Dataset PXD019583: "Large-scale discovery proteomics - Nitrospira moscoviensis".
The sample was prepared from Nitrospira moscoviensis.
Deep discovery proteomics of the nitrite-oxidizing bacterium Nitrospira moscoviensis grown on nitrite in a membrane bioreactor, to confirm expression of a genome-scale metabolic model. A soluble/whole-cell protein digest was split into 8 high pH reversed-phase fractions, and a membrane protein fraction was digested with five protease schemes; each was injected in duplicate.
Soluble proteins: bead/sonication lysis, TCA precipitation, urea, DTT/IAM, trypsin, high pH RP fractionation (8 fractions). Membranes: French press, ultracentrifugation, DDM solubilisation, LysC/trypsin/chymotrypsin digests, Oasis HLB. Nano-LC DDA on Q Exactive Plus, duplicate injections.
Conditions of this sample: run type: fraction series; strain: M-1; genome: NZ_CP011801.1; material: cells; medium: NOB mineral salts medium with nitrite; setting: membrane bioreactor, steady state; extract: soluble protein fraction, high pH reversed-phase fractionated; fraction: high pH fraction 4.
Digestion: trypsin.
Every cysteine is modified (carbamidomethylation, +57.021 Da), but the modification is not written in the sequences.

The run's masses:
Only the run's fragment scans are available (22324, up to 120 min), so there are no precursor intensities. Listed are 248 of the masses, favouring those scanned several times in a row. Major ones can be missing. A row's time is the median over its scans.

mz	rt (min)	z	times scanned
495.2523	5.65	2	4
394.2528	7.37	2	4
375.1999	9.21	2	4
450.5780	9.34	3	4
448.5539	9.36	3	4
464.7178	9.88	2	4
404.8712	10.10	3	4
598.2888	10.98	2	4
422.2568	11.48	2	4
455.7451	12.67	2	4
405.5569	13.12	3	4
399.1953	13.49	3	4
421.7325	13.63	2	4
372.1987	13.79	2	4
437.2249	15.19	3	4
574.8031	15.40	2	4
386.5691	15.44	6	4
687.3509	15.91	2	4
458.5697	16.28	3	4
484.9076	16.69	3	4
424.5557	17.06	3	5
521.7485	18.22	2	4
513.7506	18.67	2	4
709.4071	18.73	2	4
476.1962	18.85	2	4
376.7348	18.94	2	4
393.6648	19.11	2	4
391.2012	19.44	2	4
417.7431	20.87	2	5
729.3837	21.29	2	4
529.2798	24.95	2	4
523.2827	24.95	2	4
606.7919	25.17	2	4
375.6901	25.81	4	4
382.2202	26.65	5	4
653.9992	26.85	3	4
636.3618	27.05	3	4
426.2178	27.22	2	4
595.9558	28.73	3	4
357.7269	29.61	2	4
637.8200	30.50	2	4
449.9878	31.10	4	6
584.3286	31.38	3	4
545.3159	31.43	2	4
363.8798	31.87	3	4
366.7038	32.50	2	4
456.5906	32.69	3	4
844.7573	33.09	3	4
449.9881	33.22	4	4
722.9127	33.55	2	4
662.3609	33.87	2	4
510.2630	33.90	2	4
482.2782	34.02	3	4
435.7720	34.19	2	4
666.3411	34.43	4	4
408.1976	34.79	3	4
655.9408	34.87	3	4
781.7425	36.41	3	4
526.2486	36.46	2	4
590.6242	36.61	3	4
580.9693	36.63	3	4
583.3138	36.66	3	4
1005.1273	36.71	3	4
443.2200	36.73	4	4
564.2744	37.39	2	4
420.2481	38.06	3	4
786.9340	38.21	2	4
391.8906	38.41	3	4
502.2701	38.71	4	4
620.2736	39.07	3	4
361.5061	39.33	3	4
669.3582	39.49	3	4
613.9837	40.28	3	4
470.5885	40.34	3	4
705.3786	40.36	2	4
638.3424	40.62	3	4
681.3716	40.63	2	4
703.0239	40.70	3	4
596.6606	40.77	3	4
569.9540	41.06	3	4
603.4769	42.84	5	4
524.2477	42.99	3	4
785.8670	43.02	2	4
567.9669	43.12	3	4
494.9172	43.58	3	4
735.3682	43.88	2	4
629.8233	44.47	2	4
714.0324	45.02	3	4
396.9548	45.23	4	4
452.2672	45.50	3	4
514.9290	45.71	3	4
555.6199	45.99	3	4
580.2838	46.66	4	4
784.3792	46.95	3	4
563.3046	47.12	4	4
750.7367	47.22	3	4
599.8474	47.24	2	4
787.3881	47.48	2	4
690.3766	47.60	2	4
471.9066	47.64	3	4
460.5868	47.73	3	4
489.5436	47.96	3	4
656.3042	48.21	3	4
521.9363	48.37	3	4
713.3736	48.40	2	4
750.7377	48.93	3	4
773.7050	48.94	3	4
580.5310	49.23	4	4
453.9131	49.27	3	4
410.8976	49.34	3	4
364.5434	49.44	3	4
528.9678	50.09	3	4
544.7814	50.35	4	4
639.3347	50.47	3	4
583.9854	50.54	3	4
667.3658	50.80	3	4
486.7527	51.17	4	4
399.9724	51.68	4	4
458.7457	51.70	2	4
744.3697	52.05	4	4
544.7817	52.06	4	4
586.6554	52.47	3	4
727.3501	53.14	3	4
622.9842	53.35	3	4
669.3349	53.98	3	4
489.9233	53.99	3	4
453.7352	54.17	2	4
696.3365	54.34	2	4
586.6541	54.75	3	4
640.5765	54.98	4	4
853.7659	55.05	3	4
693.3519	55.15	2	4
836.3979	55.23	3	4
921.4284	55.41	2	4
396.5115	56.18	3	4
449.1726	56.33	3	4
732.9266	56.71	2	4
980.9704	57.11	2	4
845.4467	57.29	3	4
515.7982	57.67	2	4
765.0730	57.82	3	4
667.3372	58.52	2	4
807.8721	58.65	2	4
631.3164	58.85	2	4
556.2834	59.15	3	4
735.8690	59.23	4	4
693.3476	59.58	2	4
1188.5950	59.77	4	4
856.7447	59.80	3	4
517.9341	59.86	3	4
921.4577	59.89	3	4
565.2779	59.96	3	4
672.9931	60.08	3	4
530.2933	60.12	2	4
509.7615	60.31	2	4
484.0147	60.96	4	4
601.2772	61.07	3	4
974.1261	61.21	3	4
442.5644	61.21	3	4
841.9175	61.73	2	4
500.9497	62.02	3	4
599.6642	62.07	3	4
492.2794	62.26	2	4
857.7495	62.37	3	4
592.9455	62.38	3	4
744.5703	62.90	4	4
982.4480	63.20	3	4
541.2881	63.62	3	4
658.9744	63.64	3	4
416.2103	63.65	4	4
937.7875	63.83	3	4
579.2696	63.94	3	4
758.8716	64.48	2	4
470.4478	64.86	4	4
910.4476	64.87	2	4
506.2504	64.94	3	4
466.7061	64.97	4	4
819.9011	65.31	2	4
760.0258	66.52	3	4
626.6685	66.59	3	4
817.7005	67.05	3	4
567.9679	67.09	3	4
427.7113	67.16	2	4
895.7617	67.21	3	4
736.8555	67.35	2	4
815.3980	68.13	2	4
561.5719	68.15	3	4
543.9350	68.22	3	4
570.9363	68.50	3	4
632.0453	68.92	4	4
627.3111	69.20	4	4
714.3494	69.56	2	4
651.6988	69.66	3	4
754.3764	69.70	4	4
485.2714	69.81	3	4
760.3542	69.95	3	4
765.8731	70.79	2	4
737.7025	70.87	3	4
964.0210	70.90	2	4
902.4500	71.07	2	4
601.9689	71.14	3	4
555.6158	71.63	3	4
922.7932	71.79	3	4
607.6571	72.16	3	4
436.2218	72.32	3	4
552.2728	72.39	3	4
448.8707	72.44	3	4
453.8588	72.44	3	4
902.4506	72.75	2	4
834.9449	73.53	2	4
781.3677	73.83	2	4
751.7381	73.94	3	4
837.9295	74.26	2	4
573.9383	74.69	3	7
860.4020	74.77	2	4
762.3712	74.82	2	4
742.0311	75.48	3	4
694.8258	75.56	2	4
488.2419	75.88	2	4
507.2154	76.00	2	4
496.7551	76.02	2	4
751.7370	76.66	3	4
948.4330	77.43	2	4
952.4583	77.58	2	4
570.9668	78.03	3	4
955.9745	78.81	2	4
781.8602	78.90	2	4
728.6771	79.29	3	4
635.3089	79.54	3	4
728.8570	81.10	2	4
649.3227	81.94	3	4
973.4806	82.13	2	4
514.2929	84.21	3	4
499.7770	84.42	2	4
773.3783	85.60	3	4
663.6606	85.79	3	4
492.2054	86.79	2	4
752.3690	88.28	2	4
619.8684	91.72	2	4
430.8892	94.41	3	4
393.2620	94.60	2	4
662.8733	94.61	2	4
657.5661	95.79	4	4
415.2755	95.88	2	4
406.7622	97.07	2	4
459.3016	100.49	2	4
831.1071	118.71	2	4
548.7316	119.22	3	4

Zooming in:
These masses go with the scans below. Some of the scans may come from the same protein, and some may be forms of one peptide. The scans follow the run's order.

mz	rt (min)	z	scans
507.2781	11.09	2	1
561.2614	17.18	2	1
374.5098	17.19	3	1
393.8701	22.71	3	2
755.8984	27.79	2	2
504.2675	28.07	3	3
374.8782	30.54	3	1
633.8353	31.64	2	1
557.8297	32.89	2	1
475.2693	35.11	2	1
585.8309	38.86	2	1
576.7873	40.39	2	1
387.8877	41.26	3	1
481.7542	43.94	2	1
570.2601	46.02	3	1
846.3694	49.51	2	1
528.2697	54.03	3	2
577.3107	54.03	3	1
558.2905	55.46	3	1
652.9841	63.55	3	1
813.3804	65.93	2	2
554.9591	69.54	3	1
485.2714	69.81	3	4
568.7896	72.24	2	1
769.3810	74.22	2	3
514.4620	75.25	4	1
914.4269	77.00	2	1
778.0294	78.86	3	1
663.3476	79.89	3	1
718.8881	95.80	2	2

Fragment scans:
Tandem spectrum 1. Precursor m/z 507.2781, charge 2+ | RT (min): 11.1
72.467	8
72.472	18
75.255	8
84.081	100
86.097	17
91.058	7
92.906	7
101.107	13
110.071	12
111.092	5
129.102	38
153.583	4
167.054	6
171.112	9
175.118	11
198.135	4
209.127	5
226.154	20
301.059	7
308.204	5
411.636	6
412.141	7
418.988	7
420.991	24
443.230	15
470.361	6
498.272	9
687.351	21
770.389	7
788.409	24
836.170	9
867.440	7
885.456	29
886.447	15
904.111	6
What it could be:
#1 KPTGPMAGVR | 90%
Fragment annotation:
72.467	8	none
72.472	18	none
75.255	8	none
84.081	100	imm K-NH3
86.097	17	none
91.058	7	none
92.906	7	none
101.107	13	a1
110.071	12	none
111.092	5	none
129.102	38	none
153.583	4	none
167.054	6	none
171.112	9	none
175.118	11	y1
198.135	4	none
209.127	5	b2-NH3
226.154	20	b2
301.059	7	none
308.204	5	none
411.636	6	none
412.141	7	none
418.988	7	none
420.991	24	none
443.230	15	y9++
470.361	6	none
498.272	9	precursor-H2O++
687.351	21	y7
770.389	7	y8-H2O
788.409	24	y8
836.170	9	none
867.440	7	y9-H2O
885.456	29	y9
886.447	15	none
904.111	6	none

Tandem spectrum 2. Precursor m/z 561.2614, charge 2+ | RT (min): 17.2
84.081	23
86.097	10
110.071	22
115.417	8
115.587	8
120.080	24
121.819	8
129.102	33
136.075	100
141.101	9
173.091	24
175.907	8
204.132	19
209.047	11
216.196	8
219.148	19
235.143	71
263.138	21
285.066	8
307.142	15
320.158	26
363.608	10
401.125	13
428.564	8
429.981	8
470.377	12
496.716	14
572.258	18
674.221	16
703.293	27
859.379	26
What it could be:
#1 VYGVMGAHCK | 99%
Fragment annotation:
84.081	23	imm K-NH3
86.097	10	none
110.071	22	imm H
115.417	8	none
115.587	8	none
120.080	24	none
121.819	8	none
129.102	33	y1-H2O
136.075	100	imm Y
141.101	9	none
173.091	24	none
175.907	8	none
204.132	19	none
209.047	11	none
216.196	8	none
219.148	19	none
235.143	71	a2
263.138	21	b2
285.066	8	none
307.142	15	y2
320.158	26	b3
363.608	10	none
401.125	13	none
428.564	8	none
429.981	8	none
470.377	12	none
496.716	14	none
572.258	18	y5
674.221	16	none
703.293	27	y6
859.379	26	y8

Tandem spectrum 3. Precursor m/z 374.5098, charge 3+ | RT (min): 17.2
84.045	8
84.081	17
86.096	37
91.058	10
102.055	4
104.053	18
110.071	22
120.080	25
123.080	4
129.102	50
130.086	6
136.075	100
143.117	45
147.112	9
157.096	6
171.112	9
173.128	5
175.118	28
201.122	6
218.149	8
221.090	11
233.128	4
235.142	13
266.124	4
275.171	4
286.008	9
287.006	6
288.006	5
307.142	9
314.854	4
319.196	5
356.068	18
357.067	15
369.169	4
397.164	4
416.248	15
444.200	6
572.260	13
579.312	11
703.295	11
Same neutral mass as scan 2, at another charge and at about the same time. Recurring here: that scan's y2, y5 and y6.
What it could be:
#1 VYGVMGAHCK | 99%
Fragment annotation:
84.045	8	none
84.081	17	imm K-NH3
86.096	37	none
91.058	10	none
102.055	4	none
104.053	18	imm M
110.071	22	imm H
120.080	25	none
123.080	4	none
129.102	50	y1-H2O
130.086	6	y1-NH3
136.075	100	imm Y
143.117	45	none
147.112	9	y1
157.096	6	none
171.112	9	none
173.128	5	none
175.118	28	none
201.122	6	none
218.149	8	none
221.090	11	none
233.128	4	none
235.142	13	a2
266.124	4	int(GAH)
275.171	4	none
286.008	9	none
287.006	6	none
288.006	5	none
307.142	9	y2
314.854	4	none
319.196	5	none
356.068	18	none
357.067	15	none
369.169	4	none
397.164	4	int(MGAH)
416.248	15	none
444.200	6	y3
572.260	13	y5
579.312	11	none
703.295	11	y6

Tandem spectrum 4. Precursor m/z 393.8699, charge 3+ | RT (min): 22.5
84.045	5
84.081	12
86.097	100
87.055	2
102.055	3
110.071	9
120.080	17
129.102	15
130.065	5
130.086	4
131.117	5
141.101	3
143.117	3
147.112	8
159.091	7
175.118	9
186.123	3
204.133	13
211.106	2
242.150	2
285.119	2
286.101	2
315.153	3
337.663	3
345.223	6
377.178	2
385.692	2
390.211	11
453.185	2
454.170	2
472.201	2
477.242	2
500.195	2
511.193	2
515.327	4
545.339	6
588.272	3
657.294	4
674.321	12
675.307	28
What it could be:
#1 ENHHFGIAVR | 90%
Fragment annotation:
84.045	5	imm E-H2O
84.081	12	none
86.097	100	imm L/I
87.055	2	imm N
102.055	3	a1
110.071	9	imm H
120.080	17	imm F
129.102	15	none
130.065	5	none
130.086	4	none
131.117	5	none
141.101	3	none
143.117	3	none
147.112	8	none
159.091	7	none
175.118	9	y1
186.123	3	none
204.133	13	none
211.106	2	none
242.150	2	int(GIA)
285.119	2	none
286.101	2	none
315.153	3	none
337.663	3	none
345.223	6	y3
377.178	2	none
385.692	2	none
390.211	11	none
453.185	2	none
454.170	2	none
472.201	2	none
477.242	2	none
500.195	2	b4-H2O
511.193	2	none
515.327	4	y5
545.339	6	none
588.272	3	none
657.294	4	none
674.321	12	none
675.307	28	none

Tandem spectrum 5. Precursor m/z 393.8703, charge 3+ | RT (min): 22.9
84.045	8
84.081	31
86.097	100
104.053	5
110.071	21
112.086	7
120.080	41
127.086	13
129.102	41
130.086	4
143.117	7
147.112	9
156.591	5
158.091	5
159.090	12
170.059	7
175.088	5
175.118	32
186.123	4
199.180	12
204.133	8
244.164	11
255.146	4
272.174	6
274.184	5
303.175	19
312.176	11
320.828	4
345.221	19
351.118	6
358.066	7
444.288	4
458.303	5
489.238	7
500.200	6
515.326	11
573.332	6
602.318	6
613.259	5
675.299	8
The same precursor as scan 4 and at about the same time. Recurring here: that scan's y1, y3 and y5.
What it could be:
#1 ENHHFGIAVR | 99%
Fragment annotation:
84.045	8	imm E-H2O
84.081	31	none
86.097	100	imm L/I
104.053	5	none
110.071	21	imm H
112.086	7	imm R-NH3
120.080	41	imm F
127.086	13	none
129.102	41	none
130.086	4	none
143.117	7	none
147.112	9	none
156.591	5	none
158.091	5	y1-NH3
159.090	12	none
170.059	7	none
175.088	5	none
175.118	32	y1
186.123	4	none
199.180	12	none
204.133	8	none
244.164	11	none
255.146	4	none
272.174	6	none
274.184	5	y2
303.175	19	none
312.176	11	none
320.828	4	none
345.221	19	y3
351.118	6	none
358.066	7	none
444.288	4	none
458.303	5	y4
489.238	7	none
500.200	6	b4-H2O
515.326	11	y5
573.332	6	none
602.318	6	none
613.259	5	none
675.299	8	none

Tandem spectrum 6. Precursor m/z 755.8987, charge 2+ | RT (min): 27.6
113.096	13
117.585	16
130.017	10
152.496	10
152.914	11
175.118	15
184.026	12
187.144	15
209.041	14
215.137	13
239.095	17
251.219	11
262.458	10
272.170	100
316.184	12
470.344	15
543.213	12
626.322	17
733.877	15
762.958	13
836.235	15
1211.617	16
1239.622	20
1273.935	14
What it could be:
#1 TLTVNEARPQEPR | 90%
Fragment annotation:
113.096	13	none
117.585	16	none
130.017	10	none
152.496	10	none
152.914	11	none
175.118	15	y1
184.026	12	none
187.144	15	a2
209.041	14	none
215.137	13	b2
239.095	17	none
251.219	11	none
262.458	10	none
272.170	100	y2
316.184	12	b3
470.344	15	none
543.213	12	none
626.322	17	y5
733.877	15	none
762.958	13	none
836.235	15	none
1211.617	16	none
1239.622	20	b11
1273.935	14	none

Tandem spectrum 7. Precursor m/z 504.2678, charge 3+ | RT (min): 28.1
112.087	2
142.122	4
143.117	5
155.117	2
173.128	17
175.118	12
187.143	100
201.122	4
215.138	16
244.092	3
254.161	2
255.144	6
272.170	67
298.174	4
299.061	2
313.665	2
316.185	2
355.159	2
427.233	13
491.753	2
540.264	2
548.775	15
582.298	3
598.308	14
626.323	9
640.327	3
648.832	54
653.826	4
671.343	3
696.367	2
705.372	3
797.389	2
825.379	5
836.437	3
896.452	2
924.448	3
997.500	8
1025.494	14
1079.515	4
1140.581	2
The same neutral mass as scan 6, at another charge and at about the same time. Recurring here: that scan's b2, b3, y1, y2 and y5.
What it could be:
#1 TLTVNEARPQEPR | 99%
Fragment annotation:
112.087	2	imm R-NH3
142.122	4	none
143.117	5	none
155.117	2	none
173.128	17	int(TV-CO)
175.118	12	y1
187.143	100	a2
201.122	4	int(TV)
215.138	16	b2
244.092	3	int(NE)
254.161	2	y2-H2O
255.144	6	y2-NH3
272.170	67	y2
298.174	4	b3-H2O
299.061	2	none
313.665	2	y5++
316.185	2	b3
355.159	2	int(PQE)
427.233	13	y7++
491.753	2	y8++
540.264	2	y9-NH3++
548.775	15	y9++
582.298	3	none
598.308	14	y10++
626.323	9	y5
640.327	3	b6-H2O
648.832	54	y11++
653.826	4	none
671.343	3	none
696.367	2	y12-H2O++
705.372	3	y12++
797.389	2	none
825.379	5	none
836.437	3	y7-NH3
896.452	2	none
924.448	3	none
997.500	8	none
1025.494	14	none
1079.515	4	y9-NH3
1140.581	2	none

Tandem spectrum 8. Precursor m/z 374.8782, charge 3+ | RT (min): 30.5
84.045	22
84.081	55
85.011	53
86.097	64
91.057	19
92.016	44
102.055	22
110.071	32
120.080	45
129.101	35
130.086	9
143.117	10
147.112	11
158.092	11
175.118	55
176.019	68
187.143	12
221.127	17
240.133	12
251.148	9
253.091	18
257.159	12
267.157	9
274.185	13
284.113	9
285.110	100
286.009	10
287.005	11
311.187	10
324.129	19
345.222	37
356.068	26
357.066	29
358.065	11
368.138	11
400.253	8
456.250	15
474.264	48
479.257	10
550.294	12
What it could be:
#1 LLHDAVEAVR | 99%
Fragment annotation:
84.045	22	imm E-H2O
84.081	55	none
85.011	53	none
86.097	64	imm L/I
91.057	19	none
92.016	44	none
102.055	22	imm E
110.071	32	imm H
120.080	45	none
129.101	35	none
130.086	9	none
143.117	10	none
147.112	11	none
158.092	11	y1-NH3
175.118	55	y1
176.019	68	none
187.143	12	none
221.127	17	none
240.133	12	b4++
251.148	9	none
253.091	18	none
257.159	12	y2-NH3
267.157	9	none
274.185	13	y2
284.113	9	none
285.110	100	none
286.009	10	none
287.005	11	none
311.187	10	none
324.129	19	int(HDA)
345.222	37	y3
356.068	26	none
357.066	29	none
358.065	11	none
368.138	11	none
400.253	8	none
456.250	15	y4-H2O
474.264	48	y4
479.257	10	b4
550.294	12	b5

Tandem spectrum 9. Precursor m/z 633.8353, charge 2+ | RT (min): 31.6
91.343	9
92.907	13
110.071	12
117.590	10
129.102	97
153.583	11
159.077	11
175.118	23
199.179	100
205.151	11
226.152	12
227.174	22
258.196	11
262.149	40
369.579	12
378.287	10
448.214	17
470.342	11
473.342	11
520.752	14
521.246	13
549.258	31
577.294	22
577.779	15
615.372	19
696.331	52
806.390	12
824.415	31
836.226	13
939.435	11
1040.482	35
What it could be:
#1 IITDKFTGQ[Deamidated]SR | 98%
Fragment annotation:
91.343	9	none
92.907	13	none
110.071	12	none
117.590	10	none
129.102	97	none
153.583	11	none
159.077	11	int(TG)
175.118	23	y1
199.179	100	a2
205.151	11	none
226.152	12	none
227.174	22	b2
258.196	11	none
262.149	40	y2
369.579	12	none
378.287	10	none
448.214	17	y4
470.342	11	none
473.342	11	none
520.752	14	y9++
521.246	13	none
549.258	31	y5
577.294	22	y10++
577.779	15	none
615.372	19	none
696.331	52	y6
806.390	12	none
824.415	31	y7
836.226	13	none
939.435	11	y8
1040.482	35	y9

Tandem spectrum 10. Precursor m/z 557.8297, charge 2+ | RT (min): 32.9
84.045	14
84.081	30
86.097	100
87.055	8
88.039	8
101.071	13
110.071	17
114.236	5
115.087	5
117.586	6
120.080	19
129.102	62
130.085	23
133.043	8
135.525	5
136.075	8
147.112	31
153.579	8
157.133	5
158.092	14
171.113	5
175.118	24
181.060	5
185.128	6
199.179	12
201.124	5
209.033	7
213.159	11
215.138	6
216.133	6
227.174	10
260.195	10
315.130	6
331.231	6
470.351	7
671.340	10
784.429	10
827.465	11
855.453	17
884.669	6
What it could be:
#1 NREGLTLALK | 90%
Fragment annotation:
84.045	14	imm E-H2O
84.081	30	imm K-NH3
86.097	100	imm L/I
87.055	8	a1
88.039	8	none
101.071	13	none
110.071	17	none
114.236	5	none
115.087	5	none
117.586	6	none
120.080	19	none
129.102	62	y1-H2O
130.085	23	y1-NH3
133.043	8	none
135.525	5	none
136.075	8	none
147.112	31	y1
153.579	8	none
157.133	5	none
158.092	14	none
171.113	5	none
175.118	24	none
181.060	5	none
185.128	6	none
199.179	12	none
201.124	5	none
209.033	7	none
213.159	11	none
215.138	6	none
216.133	6	none
227.174	10	none
260.195	10	y2
315.130	6	none
331.231	6	y3
470.351	7	none
671.340	10	b6
784.429	10	b7
827.465	11	a8
855.453	17	b8
884.669	6	none

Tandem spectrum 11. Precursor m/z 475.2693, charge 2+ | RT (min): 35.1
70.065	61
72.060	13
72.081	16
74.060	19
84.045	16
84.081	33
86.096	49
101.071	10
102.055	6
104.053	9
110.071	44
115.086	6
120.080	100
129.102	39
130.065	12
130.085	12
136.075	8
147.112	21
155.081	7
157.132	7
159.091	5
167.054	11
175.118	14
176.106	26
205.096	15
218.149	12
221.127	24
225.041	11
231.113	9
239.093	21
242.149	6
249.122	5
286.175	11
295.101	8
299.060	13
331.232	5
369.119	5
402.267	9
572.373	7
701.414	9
What it could be:
#1 FTEAVALAK | 99%
Fragment annotation:
70.065	61	none
72.060	13	none
72.081	16	imm V
74.060	19	imm T
84.045	16	imm E-H2O
84.081	33	imm K-NH3
86.096	49	imm L/I
101.071	10	none
102.055	6	imm E
104.053	9	none
110.071	44	none
115.086	6	none
120.080	100	imm F
129.102	39	y1-H2O
130.065	12	none
130.085	12	y1-NH3
136.075	8	none
147.112	21	y1
155.081	7	none
157.132	7	none
159.091	5	none
167.054	11	none
175.118	14	none
176.106	26	none
205.096	15	none
218.149	12	y2
221.127	24	a2
225.041	11	none
231.113	9	b2-H2O
239.093	21	none
242.149	6	int(AVA)
249.122	5	b2
286.175	11	none
295.101	8	none
299.060	13	none
331.232	5	y3
369.119	5	none
402.267	9	y4
572.373	7	y6
701.414	9	y7

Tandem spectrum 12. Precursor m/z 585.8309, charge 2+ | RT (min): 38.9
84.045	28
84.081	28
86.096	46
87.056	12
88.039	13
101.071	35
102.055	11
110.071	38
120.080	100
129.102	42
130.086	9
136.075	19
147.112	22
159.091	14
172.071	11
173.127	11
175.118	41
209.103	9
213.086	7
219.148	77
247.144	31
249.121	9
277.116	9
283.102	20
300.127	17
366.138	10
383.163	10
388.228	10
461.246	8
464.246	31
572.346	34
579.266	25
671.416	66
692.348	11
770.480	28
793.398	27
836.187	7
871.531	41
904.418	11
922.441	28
What it could be:
#1 NGQTVVALVNR | 99%
Fragment annotation:
84.045	28	imm Q-NH3
84.081	28	none
86.096	46	imm L/I
87.056	12	a1
88.039	13	none
101.071	35	imm Q
102.055	11	none
110.071	38	none
120.080	100	none
129.102	42	none
130.086	9	none
136.075	19	none
147.112	22	none
159.091	14	none
172.071	11	b2
173.127	11	none
175.118	41	y1
209.103	9	none
213.086	7	none
219.148	77	none
247.144	31	none
249.121	9	none
277.116	9	none
283.102	20	b3-NH3
300.127	17	b3
366.138	10	none
383.163	10	b4-H2O
388.228	10	y3
461.246	8	none
464.246	31	none
572.346	34	y5
579.266	25	none
671.416	66	y6
692.348	11	none
770.480	28	y7
793.398	27	none
836.187	7	none
871.531	41	y8
904.418	11	none
922.441	28	none
Further peaks fit a co-eluting peptide: VFETLDTTSR [z=2] - 247.14 b2 | 464.25 y4 | 579.27 y5 | 793.40 y7 | 922.44 y8

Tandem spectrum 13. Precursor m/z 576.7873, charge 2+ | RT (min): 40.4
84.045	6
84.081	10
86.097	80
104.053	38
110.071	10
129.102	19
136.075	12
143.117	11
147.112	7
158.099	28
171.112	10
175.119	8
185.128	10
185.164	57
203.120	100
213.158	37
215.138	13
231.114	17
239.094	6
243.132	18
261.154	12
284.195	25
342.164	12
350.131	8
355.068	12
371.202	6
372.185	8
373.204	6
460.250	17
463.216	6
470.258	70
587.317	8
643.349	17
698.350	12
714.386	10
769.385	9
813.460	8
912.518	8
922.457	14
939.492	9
What it could be:
#1 MVADYLAQNK | 90%
Fragment annotation:
84.045	6	imm Q-NH3
84.081	10	imm K-NH3
86.097	80	imm L/I
104.053	38	imm M
110.071	10	none
129.102	19	y1-H2O
136.075	12	imm Y
143.117	11	none
147.112	7	y1
158.099	28	none
171.112	10	none
175.119	8	none
185.128	10	none
185.164	57	none
203.120	100	a2
213.158	37	none
215.138	13	none
231.114	17	b2
239.094	6	none
243.132	18	none
261.154	12	y2
284.195	25	none
342.164	12	none
350.131	8	int(ADY)
355.068	12	none
371.202	6	y3-H2O
372.185	8	y3-NH3
373.204	6	none
460.250	17	y4
463.216	6	int(ADYL)
470.258	70	none
587.317	8	none
643.349	17	none
698.350	12	none
714.386	10	none
769.385	9	none
813.460	8	none
912.518	8	none
922.457	14	y8
939.492	9	none
Further peaks fit a co-eluting peptide: VIAVAPMPPEK [z=2] - 213.16 b2 | 284.20 b3 | 373.20 y3 | 470.26 y4 | 698.35 y6 | 769.39 y7 | 939.49 y9

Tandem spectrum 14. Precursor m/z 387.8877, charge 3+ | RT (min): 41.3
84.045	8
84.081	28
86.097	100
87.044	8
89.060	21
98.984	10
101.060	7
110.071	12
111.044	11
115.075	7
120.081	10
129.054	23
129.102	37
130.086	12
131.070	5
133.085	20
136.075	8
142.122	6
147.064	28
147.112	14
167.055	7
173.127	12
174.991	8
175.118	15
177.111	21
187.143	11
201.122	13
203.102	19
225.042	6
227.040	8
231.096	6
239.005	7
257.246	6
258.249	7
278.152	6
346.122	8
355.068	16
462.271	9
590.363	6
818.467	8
What it could be:
#1 LTEDLKLAMK | 99%
Fragment annotation:
84.045	8	imm E-H2O
84.081	28	imm K-NH3
86.097	100	imm L/I
87.044	8	none
89.060	21	none
98.984	10	none
101.060	7	none
110.071	12	none
111.044	11	none
115.075	7	none
120.081	10	none
129.054	23	none
129.102	37	y1-H2O
130.086	12	y1-NH3
131.070	5	y2-NH3++
133.085	20	none
136.075	8	none
142.122	6	none
147.064	28	none
147.112	14	y1
167.055	7	none
173.127	12	none
174.991	8	none
175.118	15	none
177.111	21	none
187.143	11	a2
201.122	13	none
203.102	19	none
225.042	6	none
227.040	8	none
231.096	6	none
239.005	7	none
257.246	6	none
258.249	7	none
278.152	6	y2
346.122	8	int(TED)
355.068	16	none
462.271	9	y4
590.363	6	y5
818.467	8	y7

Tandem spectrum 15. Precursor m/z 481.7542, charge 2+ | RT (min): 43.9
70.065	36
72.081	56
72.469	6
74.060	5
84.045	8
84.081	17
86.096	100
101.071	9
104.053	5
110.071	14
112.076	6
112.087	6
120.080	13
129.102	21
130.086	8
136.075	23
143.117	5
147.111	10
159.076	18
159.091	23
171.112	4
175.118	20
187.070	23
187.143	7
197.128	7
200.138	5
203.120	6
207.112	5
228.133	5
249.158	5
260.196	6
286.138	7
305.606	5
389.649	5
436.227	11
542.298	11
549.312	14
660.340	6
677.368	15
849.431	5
What it could be:
#1 DAVQIFNR | 99%
Fragment annotation:
70.065	36	none
72.081	56	imm V
72.469	6	none
74.060	5	none
84.045	8	imm Q-NH3
84.081	17	none
86.096	100	imm L/I
101.071	9	imm Q
104.053	5	none
110.071	14	none
112.076	6	none
112.087	6	imm R-NH3
120.080	13	imm F
129.102	21	none
130.086	8	none
136.075	23	none
143.117	5	int(AV-CO)
147.111	10	none
159.076	18	a2
159.091	23	none
171.112	4	int(AV)
175.118	20	y1
187.070	23	b2
187.143	7	none
197.128	7	none
200.138	5	int(VQ-CO)
203.120	6	none
207.112	5	none
228.133	5	int(VQ)
249.158	5	none
260.196	6	none
286.138	7	b3
305.606	5	none
389.649	5	none
436.227	11	y3
542.298	11	none
549.312	14	y4
660.340	6	y5-NH3
677.368	15	y5
849.431	5	none

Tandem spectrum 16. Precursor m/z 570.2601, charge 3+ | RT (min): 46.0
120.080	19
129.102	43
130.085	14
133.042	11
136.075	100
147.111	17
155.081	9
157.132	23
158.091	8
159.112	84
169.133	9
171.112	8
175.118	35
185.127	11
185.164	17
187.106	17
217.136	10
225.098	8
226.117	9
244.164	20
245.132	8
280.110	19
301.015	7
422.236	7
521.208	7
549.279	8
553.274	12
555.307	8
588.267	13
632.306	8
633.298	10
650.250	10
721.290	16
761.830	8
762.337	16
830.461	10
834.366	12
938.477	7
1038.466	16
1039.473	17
What it could be:
#1 SVYPSHGFLAEECGR | 99%
Fragment annotation:
120.080	19	imm F
129.102	43	none
130.085	14	none
133.042	11	imm C(cam)
136.075	100	imm Y
147.111	17	none
155.081	9	none
157.132	23	int(LA-CO)
158.091	8	y1-NH3
159.112	84	a2
169.133	9	none
171.112	8	none
175.118	35	y1
185.127	11	int(LA)
185.164	17	none
187.106	17	b2
217.136	10	none
225.098	8	int(SH)
226.117	9	none
244.164	20	none
245.132	8	none
280.110	19	none
301.015	7	none
422.236	7	none
521.208	7	y4
549.279	8	none
553.274	12	none
555.307	8	none
588.267	13	y10++
632.306	8	none
633.298	10	none
650.250	10	y5
721.290	16	y6
761.830	8	y13++
762.337	16	none
830.461	10	none
834.366	12	y7
938.477	7	none
1038.466	16	y9
1039.473	17	y9 13C

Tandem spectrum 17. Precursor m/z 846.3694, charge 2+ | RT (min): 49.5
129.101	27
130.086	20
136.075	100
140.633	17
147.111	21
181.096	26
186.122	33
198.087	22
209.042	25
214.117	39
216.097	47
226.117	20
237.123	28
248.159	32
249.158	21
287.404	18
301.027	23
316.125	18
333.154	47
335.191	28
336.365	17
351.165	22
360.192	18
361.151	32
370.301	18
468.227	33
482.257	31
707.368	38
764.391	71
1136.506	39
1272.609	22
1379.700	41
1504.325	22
What it could be:
#1 GGTYLCM[Oxidation]EGPQFSTK | 99%
Fragment annotation:
129.101	27	y1-H2O
130.086	20	y1-NH3
136.075	100	imm Y
140.633	17	none
147.111	21	y1
181.096	26	none
186.122	33	none
198.087	22	b3-H2O
209.042	25	none
214.117	39	none
216.097	47	b3
226.117	20	int(PQ)
237.123	28	none
248.159	32	y2
249.158	21	none
287.404	18	none
301.027	23	none
316.125	18	none
333.154	47	none
335.191	28	y3
336.365	17	none
351.165	22	none
360.192	18	none
361.151	32	b4-H2O
370.301	18	none
468.227	33	none
482.257	31	y4
707.368	38	y6
764.391	71	y7
1136.506	39	none
1272.609	22	none
1379.700	41	none
1504.325	22	none

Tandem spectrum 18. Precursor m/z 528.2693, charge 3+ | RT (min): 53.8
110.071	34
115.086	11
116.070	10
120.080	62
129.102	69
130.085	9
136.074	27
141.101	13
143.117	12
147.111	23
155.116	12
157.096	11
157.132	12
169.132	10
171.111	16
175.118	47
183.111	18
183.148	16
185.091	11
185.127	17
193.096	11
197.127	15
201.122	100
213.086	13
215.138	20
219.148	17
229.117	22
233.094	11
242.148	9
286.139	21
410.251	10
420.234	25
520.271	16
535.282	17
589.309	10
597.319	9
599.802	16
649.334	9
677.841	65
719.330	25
What it could be:
#1 DLGVETEGPAPWRR | 90%
Fragment annotation:
110.071	34	none
115.086	11	none
116.070	10	none
120.080	62	none
129.102	69	none
130.085	9	none
136.074	27	none
141.101	13	none
143.117	12	none
147.111	23	none
155.116	12	none
157.096	11	none
157.132	12	none
169.132	10	none
171.111	16	none
175.118	47	y1
183.111	18	none
183.148	16	none
185.091	11	none
185.127	17	none
193.096	11	none
197.127	15	none
201.122	100	a2
213.086	13	none
215.138	20	none
219.148	17	none
229.117	22	b2
233.094	11	none
242.148	9	none
286.139	21	b3
410.251	10	none
420.234	25	y7++
520.271	16	none
535.282	17	y9++
589.309	10	none
597.319	9	y4-NH3
599.802	16	y10++
649.334	9	y11++
677.841	65	y12++
719.330	25	none

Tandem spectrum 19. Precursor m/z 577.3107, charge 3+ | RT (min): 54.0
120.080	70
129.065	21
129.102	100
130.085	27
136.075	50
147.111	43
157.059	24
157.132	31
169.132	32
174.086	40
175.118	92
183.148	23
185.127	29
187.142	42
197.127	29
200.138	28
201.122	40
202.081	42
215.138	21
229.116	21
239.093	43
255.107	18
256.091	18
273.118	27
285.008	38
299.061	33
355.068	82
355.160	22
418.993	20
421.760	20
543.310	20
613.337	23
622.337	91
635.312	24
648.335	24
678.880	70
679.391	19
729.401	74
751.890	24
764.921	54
What it could be:
#1 NSATLSGQEIVEAVRR | 90%
Fragment annotation:
120.080	70	none
129.065	21	none
129.102	100	none
130.085	27	none
136.075	50	none
147.111	43	none
157.059	24	none
157.132	31	none
169.132	32	none
174.086	40	a2
175.118	92	y1
183.148	23	none
185.127	29	none
187.142	42	none
197.127	29	none
200.138	28	none
201.122	40	none
202.081	42	b2
215.138	21	none
229.116	21	none
239.093	43	none
255.107	18	b3-H2O
256.091	18	b3-NH3
273.118	27	b3
285.008	38	none
299.061	33	none
355.068	82	none
355.160	22	none
418.993	20	none
421.760	20	y7++
543.310	20	none
613.337	23	y5-NH3
622.337	91	y11++
635.312	24	none
648.335	24	none
678.880	70	y12++
679.391	19	none
729.401	74	y13++
751.890	24	none
764.921	54	y14++

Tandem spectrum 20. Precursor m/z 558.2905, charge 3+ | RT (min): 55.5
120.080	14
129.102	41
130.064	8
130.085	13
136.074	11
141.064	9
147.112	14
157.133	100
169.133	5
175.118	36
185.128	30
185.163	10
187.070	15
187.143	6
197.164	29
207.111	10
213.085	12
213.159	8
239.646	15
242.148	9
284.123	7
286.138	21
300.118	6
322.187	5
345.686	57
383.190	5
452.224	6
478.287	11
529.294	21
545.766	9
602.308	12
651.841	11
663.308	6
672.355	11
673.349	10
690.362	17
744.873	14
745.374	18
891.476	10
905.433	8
What it could be:
#1 AIGEVLTSPDPDFRR | 99%
Fragment annotation:
120.080	14	imm F
129.102	41	none
130.064	8	none
130.085	13	none
136.074	11	none
141.064	9	none
147.112	14	none
157.133	100	a2
169.133	5	none
175.118	36	y1
185.128	30	b2
185.163	10	int(VL-CO)
187.070	15	int(GE)
187.143	6	none
197.164	29	none
207.111	10	none
213.085	12	int(PD)
213.159	8	int(VL)
239.646	15	y3++
242.148	9	b3
284.123	7	none
286.138	21	int(GEV)
300.118	6	int(SPD)
322.187	5	none
345.686	57	y5++
383.190	5	none
452.224	6	none
478.287	11	y3
529.294	21	none
545.766	9	y9++
602.308	12	y10++
651.841	11	y11++
663.308	6	none
672.355	11	y5-H2O
673.349	10	none
690.362	17	y5
744.873	14	y13++
745.374	18	y13++ 13C
891.476	10	none
905.433	8	none

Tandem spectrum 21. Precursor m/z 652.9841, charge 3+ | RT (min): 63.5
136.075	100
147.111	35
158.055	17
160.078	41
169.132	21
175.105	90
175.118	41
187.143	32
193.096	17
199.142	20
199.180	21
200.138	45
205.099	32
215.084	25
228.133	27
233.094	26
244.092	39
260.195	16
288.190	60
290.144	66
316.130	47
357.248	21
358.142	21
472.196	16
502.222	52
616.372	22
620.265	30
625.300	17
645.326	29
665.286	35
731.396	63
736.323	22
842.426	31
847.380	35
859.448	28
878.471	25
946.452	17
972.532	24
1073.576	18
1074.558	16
What it could be:
#1 KTGYPALFVDQAYPDDR picked at isotope +1 | 90%
Fragment annotation:
136.075	100	imm Y
147.111	35	none
158.055	17	none
160.078	41	none
169.132	21	none
175.105	90	none
175.118	41	y1
187.143	32	none
193.096	17	none
199.142	20	none
199.180	21	none
200.138	45	none
205.099	32	none
215.084	25	none
228.133	27	none
233.094	26	none
244.092	39	none
260.195	16	none
288.190	60	none
290.144	66	y2
316.130	47	none
357.248	21	none
358.142	21	none
472.196	16	none
502.222	52	y4
616.372	22	none
620.265	30	none
625.300	17	none
645.326	29	none
665.286	35	y5
731.396	63	b7
736.323	22	y6
842.426	31	none
847.380	35	none
859.448	28	none
878.471	25	b8
946.452	17	none
972.532	24	none
1073.576	18	none
1074.558	16	b10-H2O

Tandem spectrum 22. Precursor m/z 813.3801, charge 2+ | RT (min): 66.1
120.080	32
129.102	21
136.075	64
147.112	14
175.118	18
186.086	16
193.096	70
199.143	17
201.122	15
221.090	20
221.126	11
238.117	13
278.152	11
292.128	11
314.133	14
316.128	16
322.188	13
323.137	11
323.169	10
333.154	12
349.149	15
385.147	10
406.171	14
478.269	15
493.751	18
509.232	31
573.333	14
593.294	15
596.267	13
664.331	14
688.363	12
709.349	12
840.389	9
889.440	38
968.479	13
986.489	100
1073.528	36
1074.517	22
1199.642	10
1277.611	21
What it could be:
#1 GYQGFSPPQADSLMK | 99%
Fragment annotation:
120.080	32	imm F
129.102	21	y1-H2O
136.075	64	imm Y
147.112	14	y1
175.118	18	none
186.086	16	int(QG)
193.096	70	a2
199.143	17	none
201.122	15	int(SL)
221.090	20	b2
221.126	11	none
238.117	13	none
278.152	11	y2
292.128	11	int(YQ)
314.133	14	none
316.128	16	none
322.188	13	none
323.137	11	none
323.169	10	int(PPQ)
333.154	12	int(QGF)
349.149	15	b3
385.147	10	none
406.171	14	b4
478.269	15	y4
493.751	18	y9++
509.232	31	int(PPQAD)
573.333	14	none
593.294	15	y5
596.267	13	int(PPQADS)
664.331	14	y6
688.363	12	none
709.349	12	none
840.389	9	none
889.440	38	y8
968.479	13	y9-H2O
986.489	100	y9
1073.528	36	y10
1074.517	22	none
1199.642	10	none
1277.611	21	y12

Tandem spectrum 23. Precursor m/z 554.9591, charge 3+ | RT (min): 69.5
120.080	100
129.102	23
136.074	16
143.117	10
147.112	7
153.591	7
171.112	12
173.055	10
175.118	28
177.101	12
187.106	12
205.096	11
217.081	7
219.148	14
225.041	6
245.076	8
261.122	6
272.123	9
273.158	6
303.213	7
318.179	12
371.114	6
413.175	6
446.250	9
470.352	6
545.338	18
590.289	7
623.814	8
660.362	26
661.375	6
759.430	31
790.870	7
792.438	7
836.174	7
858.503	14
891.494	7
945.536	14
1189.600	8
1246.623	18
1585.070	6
What it could be:
#1 LGFVGDESVVDELKR | 99%
Fragment annotation:
120.080	100	imm F
129.102	23	none
136.074	16	none
143.117	10	a2
147.112	7	none
153.591	7	none
171.112	12	b2
173.055	10	int(GD)
175.118	28	y1
177.101	12	int(GF-CO)
187.106	12	int(SV)
205.096	11	int(GF)
217.081	7	int(ES)
219.148	14	none
225.041	6	none
245.076	8	int(DE)
261.122	6	none
272.123	9	int(VGD)
273.158	6	none
303.213	7	y2
318.179	12	b3
371.114	6	none
413.175	6	none
446.250	9	none
470.352	6	none
545.338	18	y4
590.289	7	none
623.814	8	y11++
660.362	26	y5
661.375	6	none
759.430	31	y6
790.870	7	none
792.438	7	none
836.174	7	none
858.503	14	y7
891.494	7	none
945.536	14	y8
1189.600	8	y10
1246.623	18	y11
1585.070	6	none

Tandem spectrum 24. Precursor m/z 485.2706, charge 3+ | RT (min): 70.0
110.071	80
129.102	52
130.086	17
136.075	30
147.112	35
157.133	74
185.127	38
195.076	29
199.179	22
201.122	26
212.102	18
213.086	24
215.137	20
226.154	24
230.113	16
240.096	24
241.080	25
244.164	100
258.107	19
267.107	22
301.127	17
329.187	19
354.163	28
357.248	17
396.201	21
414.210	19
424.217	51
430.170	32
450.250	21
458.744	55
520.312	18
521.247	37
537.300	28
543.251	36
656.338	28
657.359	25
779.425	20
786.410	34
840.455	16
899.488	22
What it could be:
#1 QEIAIIEHYLPK | 99%
Fragment annotation:
110.071	80	imm H
129.102	52	y1-H2O
130.086	17	y1-NH3
136.075	30	imm Y
147.112	35	y1
157.133	74	int(IA-CO)
185.127	38	int(IA)
195.076	29	none
199.179	22	none
201.122	26	none
212.102	18	none
213.086	24	none
215.137	20	none
226.154	24	y2-H2O
230.113	16	a2
240.096	24	b2-H2O
241.080	25	b2-NH3
244.164	100	y2
258.107	19	b2
267.107	22	int(EH)
301.127	17	int(HY)
329.187	19	y5++
354.163	28	b3-NH3
357.248	17	y3
396.201	21	none
414.210	19	int(HYL)
424.217	51	b4-H2O
430.170	32	int(EHY)
450.250	21	y7++
458.744	55	b8-H2O++
520.312	18	y4
521.247	37	none
537.300	28	b5-H2O
543.251	36	int(IEHY)
656.338	28	none
657.359	25	none
779.425	20	b7-H2O
786.410	34	y6
840.455	16	none
899.488	22	y7

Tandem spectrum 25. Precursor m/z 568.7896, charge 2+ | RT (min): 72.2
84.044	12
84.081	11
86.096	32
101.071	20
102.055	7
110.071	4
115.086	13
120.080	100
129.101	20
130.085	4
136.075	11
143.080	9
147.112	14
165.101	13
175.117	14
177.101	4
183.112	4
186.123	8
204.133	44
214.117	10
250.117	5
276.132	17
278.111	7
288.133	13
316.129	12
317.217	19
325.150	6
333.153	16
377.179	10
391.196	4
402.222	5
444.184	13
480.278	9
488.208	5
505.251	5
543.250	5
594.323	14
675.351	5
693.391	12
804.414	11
What it could be:
#1 [Gln->pyro-Glu]-QGFQVNYLGK | 99%
Fragment annotation:
84.044	12	a1
84.081	11	imm K-NH3
86.096	32	imm L/I
101.071	20	imm Q
102.055	7	none
110.071	4	none
115.086	13	none
120.080	100	imm F
129.101	20	y1-H2O
130.085	4	y1-NH3
136.075	11	imm Y
143.080	9	none
147.112	14	y1
165.101	13	none
175.117	14	none
177.101	4	none
183.112	4	none
186.123	8	y2-H2O
204.133	44	y2
214.117	10	int(VN)
250.117	5	int(NY-CO)
276.132	17	int(FQ)
278.111	7	int(NY)
288.133	13	a3
316.129	12	b3
317.217	19	y3
325.150	6	none
333.153	16	int(GFQ)
377.179	10	int(VNY)
391.196	4	int(NYL)
402.222	5	none
444.184	13	b4
480.278	9	y4
488.208	5	none
505.251	5	none
543.250	5	b5
594.323	14	y5
675.351	5	none
693.391	12	y6
804.414	11	y7-NH3

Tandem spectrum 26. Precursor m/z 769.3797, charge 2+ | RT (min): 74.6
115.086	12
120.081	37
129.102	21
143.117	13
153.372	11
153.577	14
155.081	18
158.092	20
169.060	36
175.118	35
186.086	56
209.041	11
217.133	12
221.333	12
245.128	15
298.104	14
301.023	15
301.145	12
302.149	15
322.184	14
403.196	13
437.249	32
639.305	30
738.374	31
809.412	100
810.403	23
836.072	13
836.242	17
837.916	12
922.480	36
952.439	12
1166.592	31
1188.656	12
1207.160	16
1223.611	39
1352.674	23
What it could be:
#1 GQEGPFIAVSDYVR | 90%
Fragment annotation:
115.086	12	none
120.081	37	imm F
129.102	21	none
143.117	13	none
153.372	11	none
153.577	14	none
155.081	18	int(GP)
158.092	20	a2
169.060	36	b2-NH3
175.118	35	y1
186.086	56	b2
209.041	11	none
217.133	12	int(PF-CO)
221.333	12	none
245.128	15	int(PF)
298.104	14	b3-NH3
301.023	15	none
301.145	12	none
302.149	15	int(GPF)
322.184	14	none
403.196	13	none
437.249	32	y3
639.305	30	y5
738.374	31	y6
809.412	100	y7
810.403	23	none
836.072	13	none
836.242	17	none
837.916	12	none
922.480	36	none
952.439	12	none
1166.592	31	none
1188.656	12	none
1207.160	16	none
1223.611	39	none
1352.674	23	y12

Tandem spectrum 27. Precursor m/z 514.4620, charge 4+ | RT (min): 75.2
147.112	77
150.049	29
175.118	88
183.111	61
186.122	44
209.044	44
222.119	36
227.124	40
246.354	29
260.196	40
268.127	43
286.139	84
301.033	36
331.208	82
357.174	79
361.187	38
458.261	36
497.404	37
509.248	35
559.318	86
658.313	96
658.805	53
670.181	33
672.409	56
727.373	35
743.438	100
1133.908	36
What it could be: no confident match

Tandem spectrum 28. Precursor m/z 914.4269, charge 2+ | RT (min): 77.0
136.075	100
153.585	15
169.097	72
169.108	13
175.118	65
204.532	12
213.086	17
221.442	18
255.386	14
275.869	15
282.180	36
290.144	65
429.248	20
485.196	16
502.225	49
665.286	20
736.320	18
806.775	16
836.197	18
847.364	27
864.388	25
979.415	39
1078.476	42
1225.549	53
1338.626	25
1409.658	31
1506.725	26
What it could be:
#1 TGYPALFVDQAYPDDR | 99%
Fragment annotation:
136.075	100	imm Y
153.585	15	none
169.097	72	int(PA)
169.108	13	none
175.118	65	y1
204.532	12	none
213.086	17	int(PD)
221.442	18	none
255.386	14	none
275.869	15	none
282.180	36	int(PAL)
290.144	65	y2
429.248	20	int(PALF)
485.196	16	y4-NH3
502.225	49	y4
665.286	20	y5
736.320	18	y6
806.775	16	none
836.197	18	none
847.364	27	y7-NH3
864.388	25	y7
979.415	39	y8
1078.476	42	y9
1225.549	53	y10
1338.626	25	y11
1409.658	31	y12
1506.725	26	y13

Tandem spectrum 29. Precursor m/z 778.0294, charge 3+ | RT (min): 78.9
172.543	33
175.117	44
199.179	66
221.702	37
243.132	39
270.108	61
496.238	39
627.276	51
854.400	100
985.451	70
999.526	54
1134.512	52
What it could be:
#1 LLGKEEYGDENVMGAVMAYDK | 90%
Fragment annotation:
172.543	33	none
175.117	44	none
199.179	66	a2
221.702	37	none
243.132	39	none
270.108	61	none
496.238	39	y4
627.276	51	y5
854.400	100	y8
985.451	70	y9
999.526	54	none
1134.512	52	b10

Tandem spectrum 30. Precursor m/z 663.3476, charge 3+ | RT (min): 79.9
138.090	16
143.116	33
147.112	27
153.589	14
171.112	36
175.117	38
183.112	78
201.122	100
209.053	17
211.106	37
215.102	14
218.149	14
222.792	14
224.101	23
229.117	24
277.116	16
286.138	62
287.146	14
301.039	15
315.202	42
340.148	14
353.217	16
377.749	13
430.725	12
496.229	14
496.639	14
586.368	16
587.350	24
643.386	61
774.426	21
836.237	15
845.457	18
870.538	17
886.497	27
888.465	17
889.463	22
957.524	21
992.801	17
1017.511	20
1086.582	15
What it could be:
#1 EVGLDVAAFEAGLESGKPAK | 90%
Fragment annotation:
138.090	16	none
143.116	33	none
147.112	27	y1
153.589	14	none
171.112	36	none
175.117	38	none
183.112	78	none
201.122	100	a2
209.053	17	none
211.106	37	b2-H2O
215.102	14	none
218.149	14	y2
222.792	14	none
224.101	23	none
229.117	24	b2
277.116	16	none
286.138	62	b3
287.146	14	none
301.039	15	none
315.202	42	y3
340.148	14	none
353.217	16	none
377.749	13	none
430.725	12	none
496.229	14	none
496.639	14	none
586.368	16	none
587.350	24	y6
643.386	61	none
774.426	21	none
836.237	15	none
845.457	18	none
870.538	17	none
886.497	27	y9
888.465	17	none
889.463	22	none
957.524	21	none
992.801	17	none
1017.511	20	none
1086.582	15	y11

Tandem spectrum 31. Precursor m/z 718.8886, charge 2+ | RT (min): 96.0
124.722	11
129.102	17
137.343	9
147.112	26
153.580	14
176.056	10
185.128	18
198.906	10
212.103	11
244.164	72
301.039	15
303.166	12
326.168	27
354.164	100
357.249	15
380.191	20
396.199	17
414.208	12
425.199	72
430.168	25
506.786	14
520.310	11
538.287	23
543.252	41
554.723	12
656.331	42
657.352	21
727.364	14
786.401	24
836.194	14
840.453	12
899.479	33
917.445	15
Relative to scan 24, this peptide measures about 17.03 Da lighter. The peaks in common include that scan's y1, y2, y3, y4, y6 and y7.
What it could be:
#1 [Gln->pyro-Glu]-QEIAIIEHYLPK | 99%
Fragment annotation:
124.722	11	none
129.102	17	y1-H2O
137.343	9	none
147.112	26	y1
153.580	14	none
176.056	10	none
185.128	18	int(IA)
198.906	10	none
212.103	11	none
244.164	72	y2
301.039	15	none
303.166	12	none
326.168	27	a3
354.164	100	b3
357.249	15	y3
380.191	20	int(IEH)
396.199	17	none
414.208	12	int(HYL)
425.199	72	b4
430.168	25	int(EHY)
506.786	14	y8++
520.310	11	y4
538.287	23	b5
543.252	41	int(IEHY)
554.723	12	none
656.331	42	none
657.352	21	none
727.364	14	none
786.401	24	y6
836.194	14	none
840.453	12	none
899.479	33	y7
917.445	15	none

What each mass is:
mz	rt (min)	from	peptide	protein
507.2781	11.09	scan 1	KPTGPMAGVR	Uncharacterized protein (A0A0K2G791)
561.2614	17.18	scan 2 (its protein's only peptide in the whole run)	VYGVMGAHCK	histidine kinase (A0A0K2GFP7) (rests on one peptide)
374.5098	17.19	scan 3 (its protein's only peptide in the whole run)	VYGVMGAHCK	histidine kinase (A0A0K2GFP7) (rests on one peptide)
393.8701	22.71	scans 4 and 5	ENHHFGIAVR	Right handed beta helix domain-containing protein (A0A0K2G816)
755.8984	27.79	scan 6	TLTVNEARPQEPR	rbpA
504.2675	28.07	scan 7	TLTVNEARPQEPR	rbpA
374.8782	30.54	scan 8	LLHDAVEAVR	HEAT repeat domain-containing protein (A0A0K2G6S4)
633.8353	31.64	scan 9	IITDKFTGQ[Deamidated]SR	rbpA
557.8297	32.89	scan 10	NREGLTLALK	sdhA
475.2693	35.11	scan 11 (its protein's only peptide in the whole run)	FTEAVALAK	YcfA family protein (A0A0K2GHA0) (rests on one peptide)
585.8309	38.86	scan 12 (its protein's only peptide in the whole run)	NGQTVVALVNR	lexA (rests on one peptide)
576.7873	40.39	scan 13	MVADYLAQNK	2-oxoadipate dioxygenase/decarboxylase (A0A0K2GIL1)
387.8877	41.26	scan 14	LTEDLKLAMK	GatB/YqeY domain-containing protein (A0A0K2G9A9)
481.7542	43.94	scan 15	DAVQIFNR	Right handed beta helix domain-containing protein (A0A0K2G816)
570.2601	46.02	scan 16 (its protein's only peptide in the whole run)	SVYPSHGFLAEECGR	Inositol-1-monophosphatase (A0A0K2G6C9) (rests on one peptide)
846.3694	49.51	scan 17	GGTYLCM[Oxidation]EGPQFSTK	mtnP
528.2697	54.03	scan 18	DLGVETEGPAPWRR	pdhA
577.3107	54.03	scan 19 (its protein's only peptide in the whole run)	NSATLSGQEIVEAVRR	Ribbon-helix-helix protein CopG domain-containing protein (A0A0K2G9V2) (rests on one peptide)
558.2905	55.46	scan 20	AIGEVLTSPDPDFRR	HEAT repeat domain-containing protein (A0A0K2G6S4)
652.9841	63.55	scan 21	KTGYPALFVDQAYPDDR picked at isotope +1	2-oxoadipate dioxygenase/decarboxylase (A0A0K2GIL1)
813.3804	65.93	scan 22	GYQGFSPPQADSLMK	2-oxoadipate dioxygenase/decarboxylase (A0A0K2GIL1)
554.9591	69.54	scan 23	LGFVGDESVVDELKR	HEAT repeat domain-containing protein (A0A0K2G6S4)
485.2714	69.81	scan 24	QEIAIIEHYLPK	GatB/YqeY domain-containing protein (A0A0K2G9A9)
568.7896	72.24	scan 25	[Gln->pyro-Glu]-QGFQVNYLGK	Uncharacterized protein (A0A0K2G791)
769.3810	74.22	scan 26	GQEGPFIAVSDYVR	pdhA
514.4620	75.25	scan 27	unknown	-
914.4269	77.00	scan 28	TGYPALFVDQAYPDDR	2-oxoadipate dioxygenase/decarboxylase (A0A0K2GIL1)
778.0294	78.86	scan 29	LLGKEEYGDENVMGAVMAYDK	Uncharacterized protein (A0A0K2G791)
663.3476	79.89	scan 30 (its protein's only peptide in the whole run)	EVGLDVAAFEAGLESGKPAK	Putative Disulfide oxidoreductase dsbA (A0A0K2G7R3) (rests on one peptide)
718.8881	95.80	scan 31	[Gln->pyro-Glu]-QEIAIIEHYLPK	GatB/YqeY domain-containing protein (A0A0K2G9A9)

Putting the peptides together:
- Scans 1, 25 and 29: 3 peptides of Uncharacterized protein (NITMOv2_0369, A0A0K2G791). These scans cover residues 88-97 and 135-165 of its 175 residues.
- Scans 4, 5 and 15: 2 peptides of Right handed beta helix domain-containing protein (NITMOv2_0314, A0A0K2G816). These scans cover residues 70-77 and 171-180 of its 265 residues.
- Scans 6, 7 and 9: 2 peptides of Putative RNA-binding protein RbpA (rbpA, A0A0K2GGK5). These scans cover residues 34-44 and 73-85 of its 99 residues.
- Scans 8, 20 and 23: 3 peptides of HEAT repeat domain-containing protein (NITMOv2_0190, A0A0K2G6S4). These scans cover residues 130-144, 199-208 and 215-229 of its 275 residues.
- Scans 13, 21, 22 and 28: 4 peptides of 2-oxoadipate dioxygenase/decarboxylase (NITMOv2_4410, A0A0K2GIL1). These scans cover residues 14-23, 83-99 and 179-193 of its 198 residues.
- Scans 14, 24 and 31: 2 peptides of GatB/YqeY domain-containing protein (NITMOv2_1125, A0A0K2G9A9). These scans cover residues 7-16 and 81-92 of its 149 residues.
- Scans 18 and 26: 2 peptides of Pyruvate dehydrogenase E1 component (pdhA, A0A0K2GIK6). These scans cover residues 799-812 and 880-893 of its 893 residues.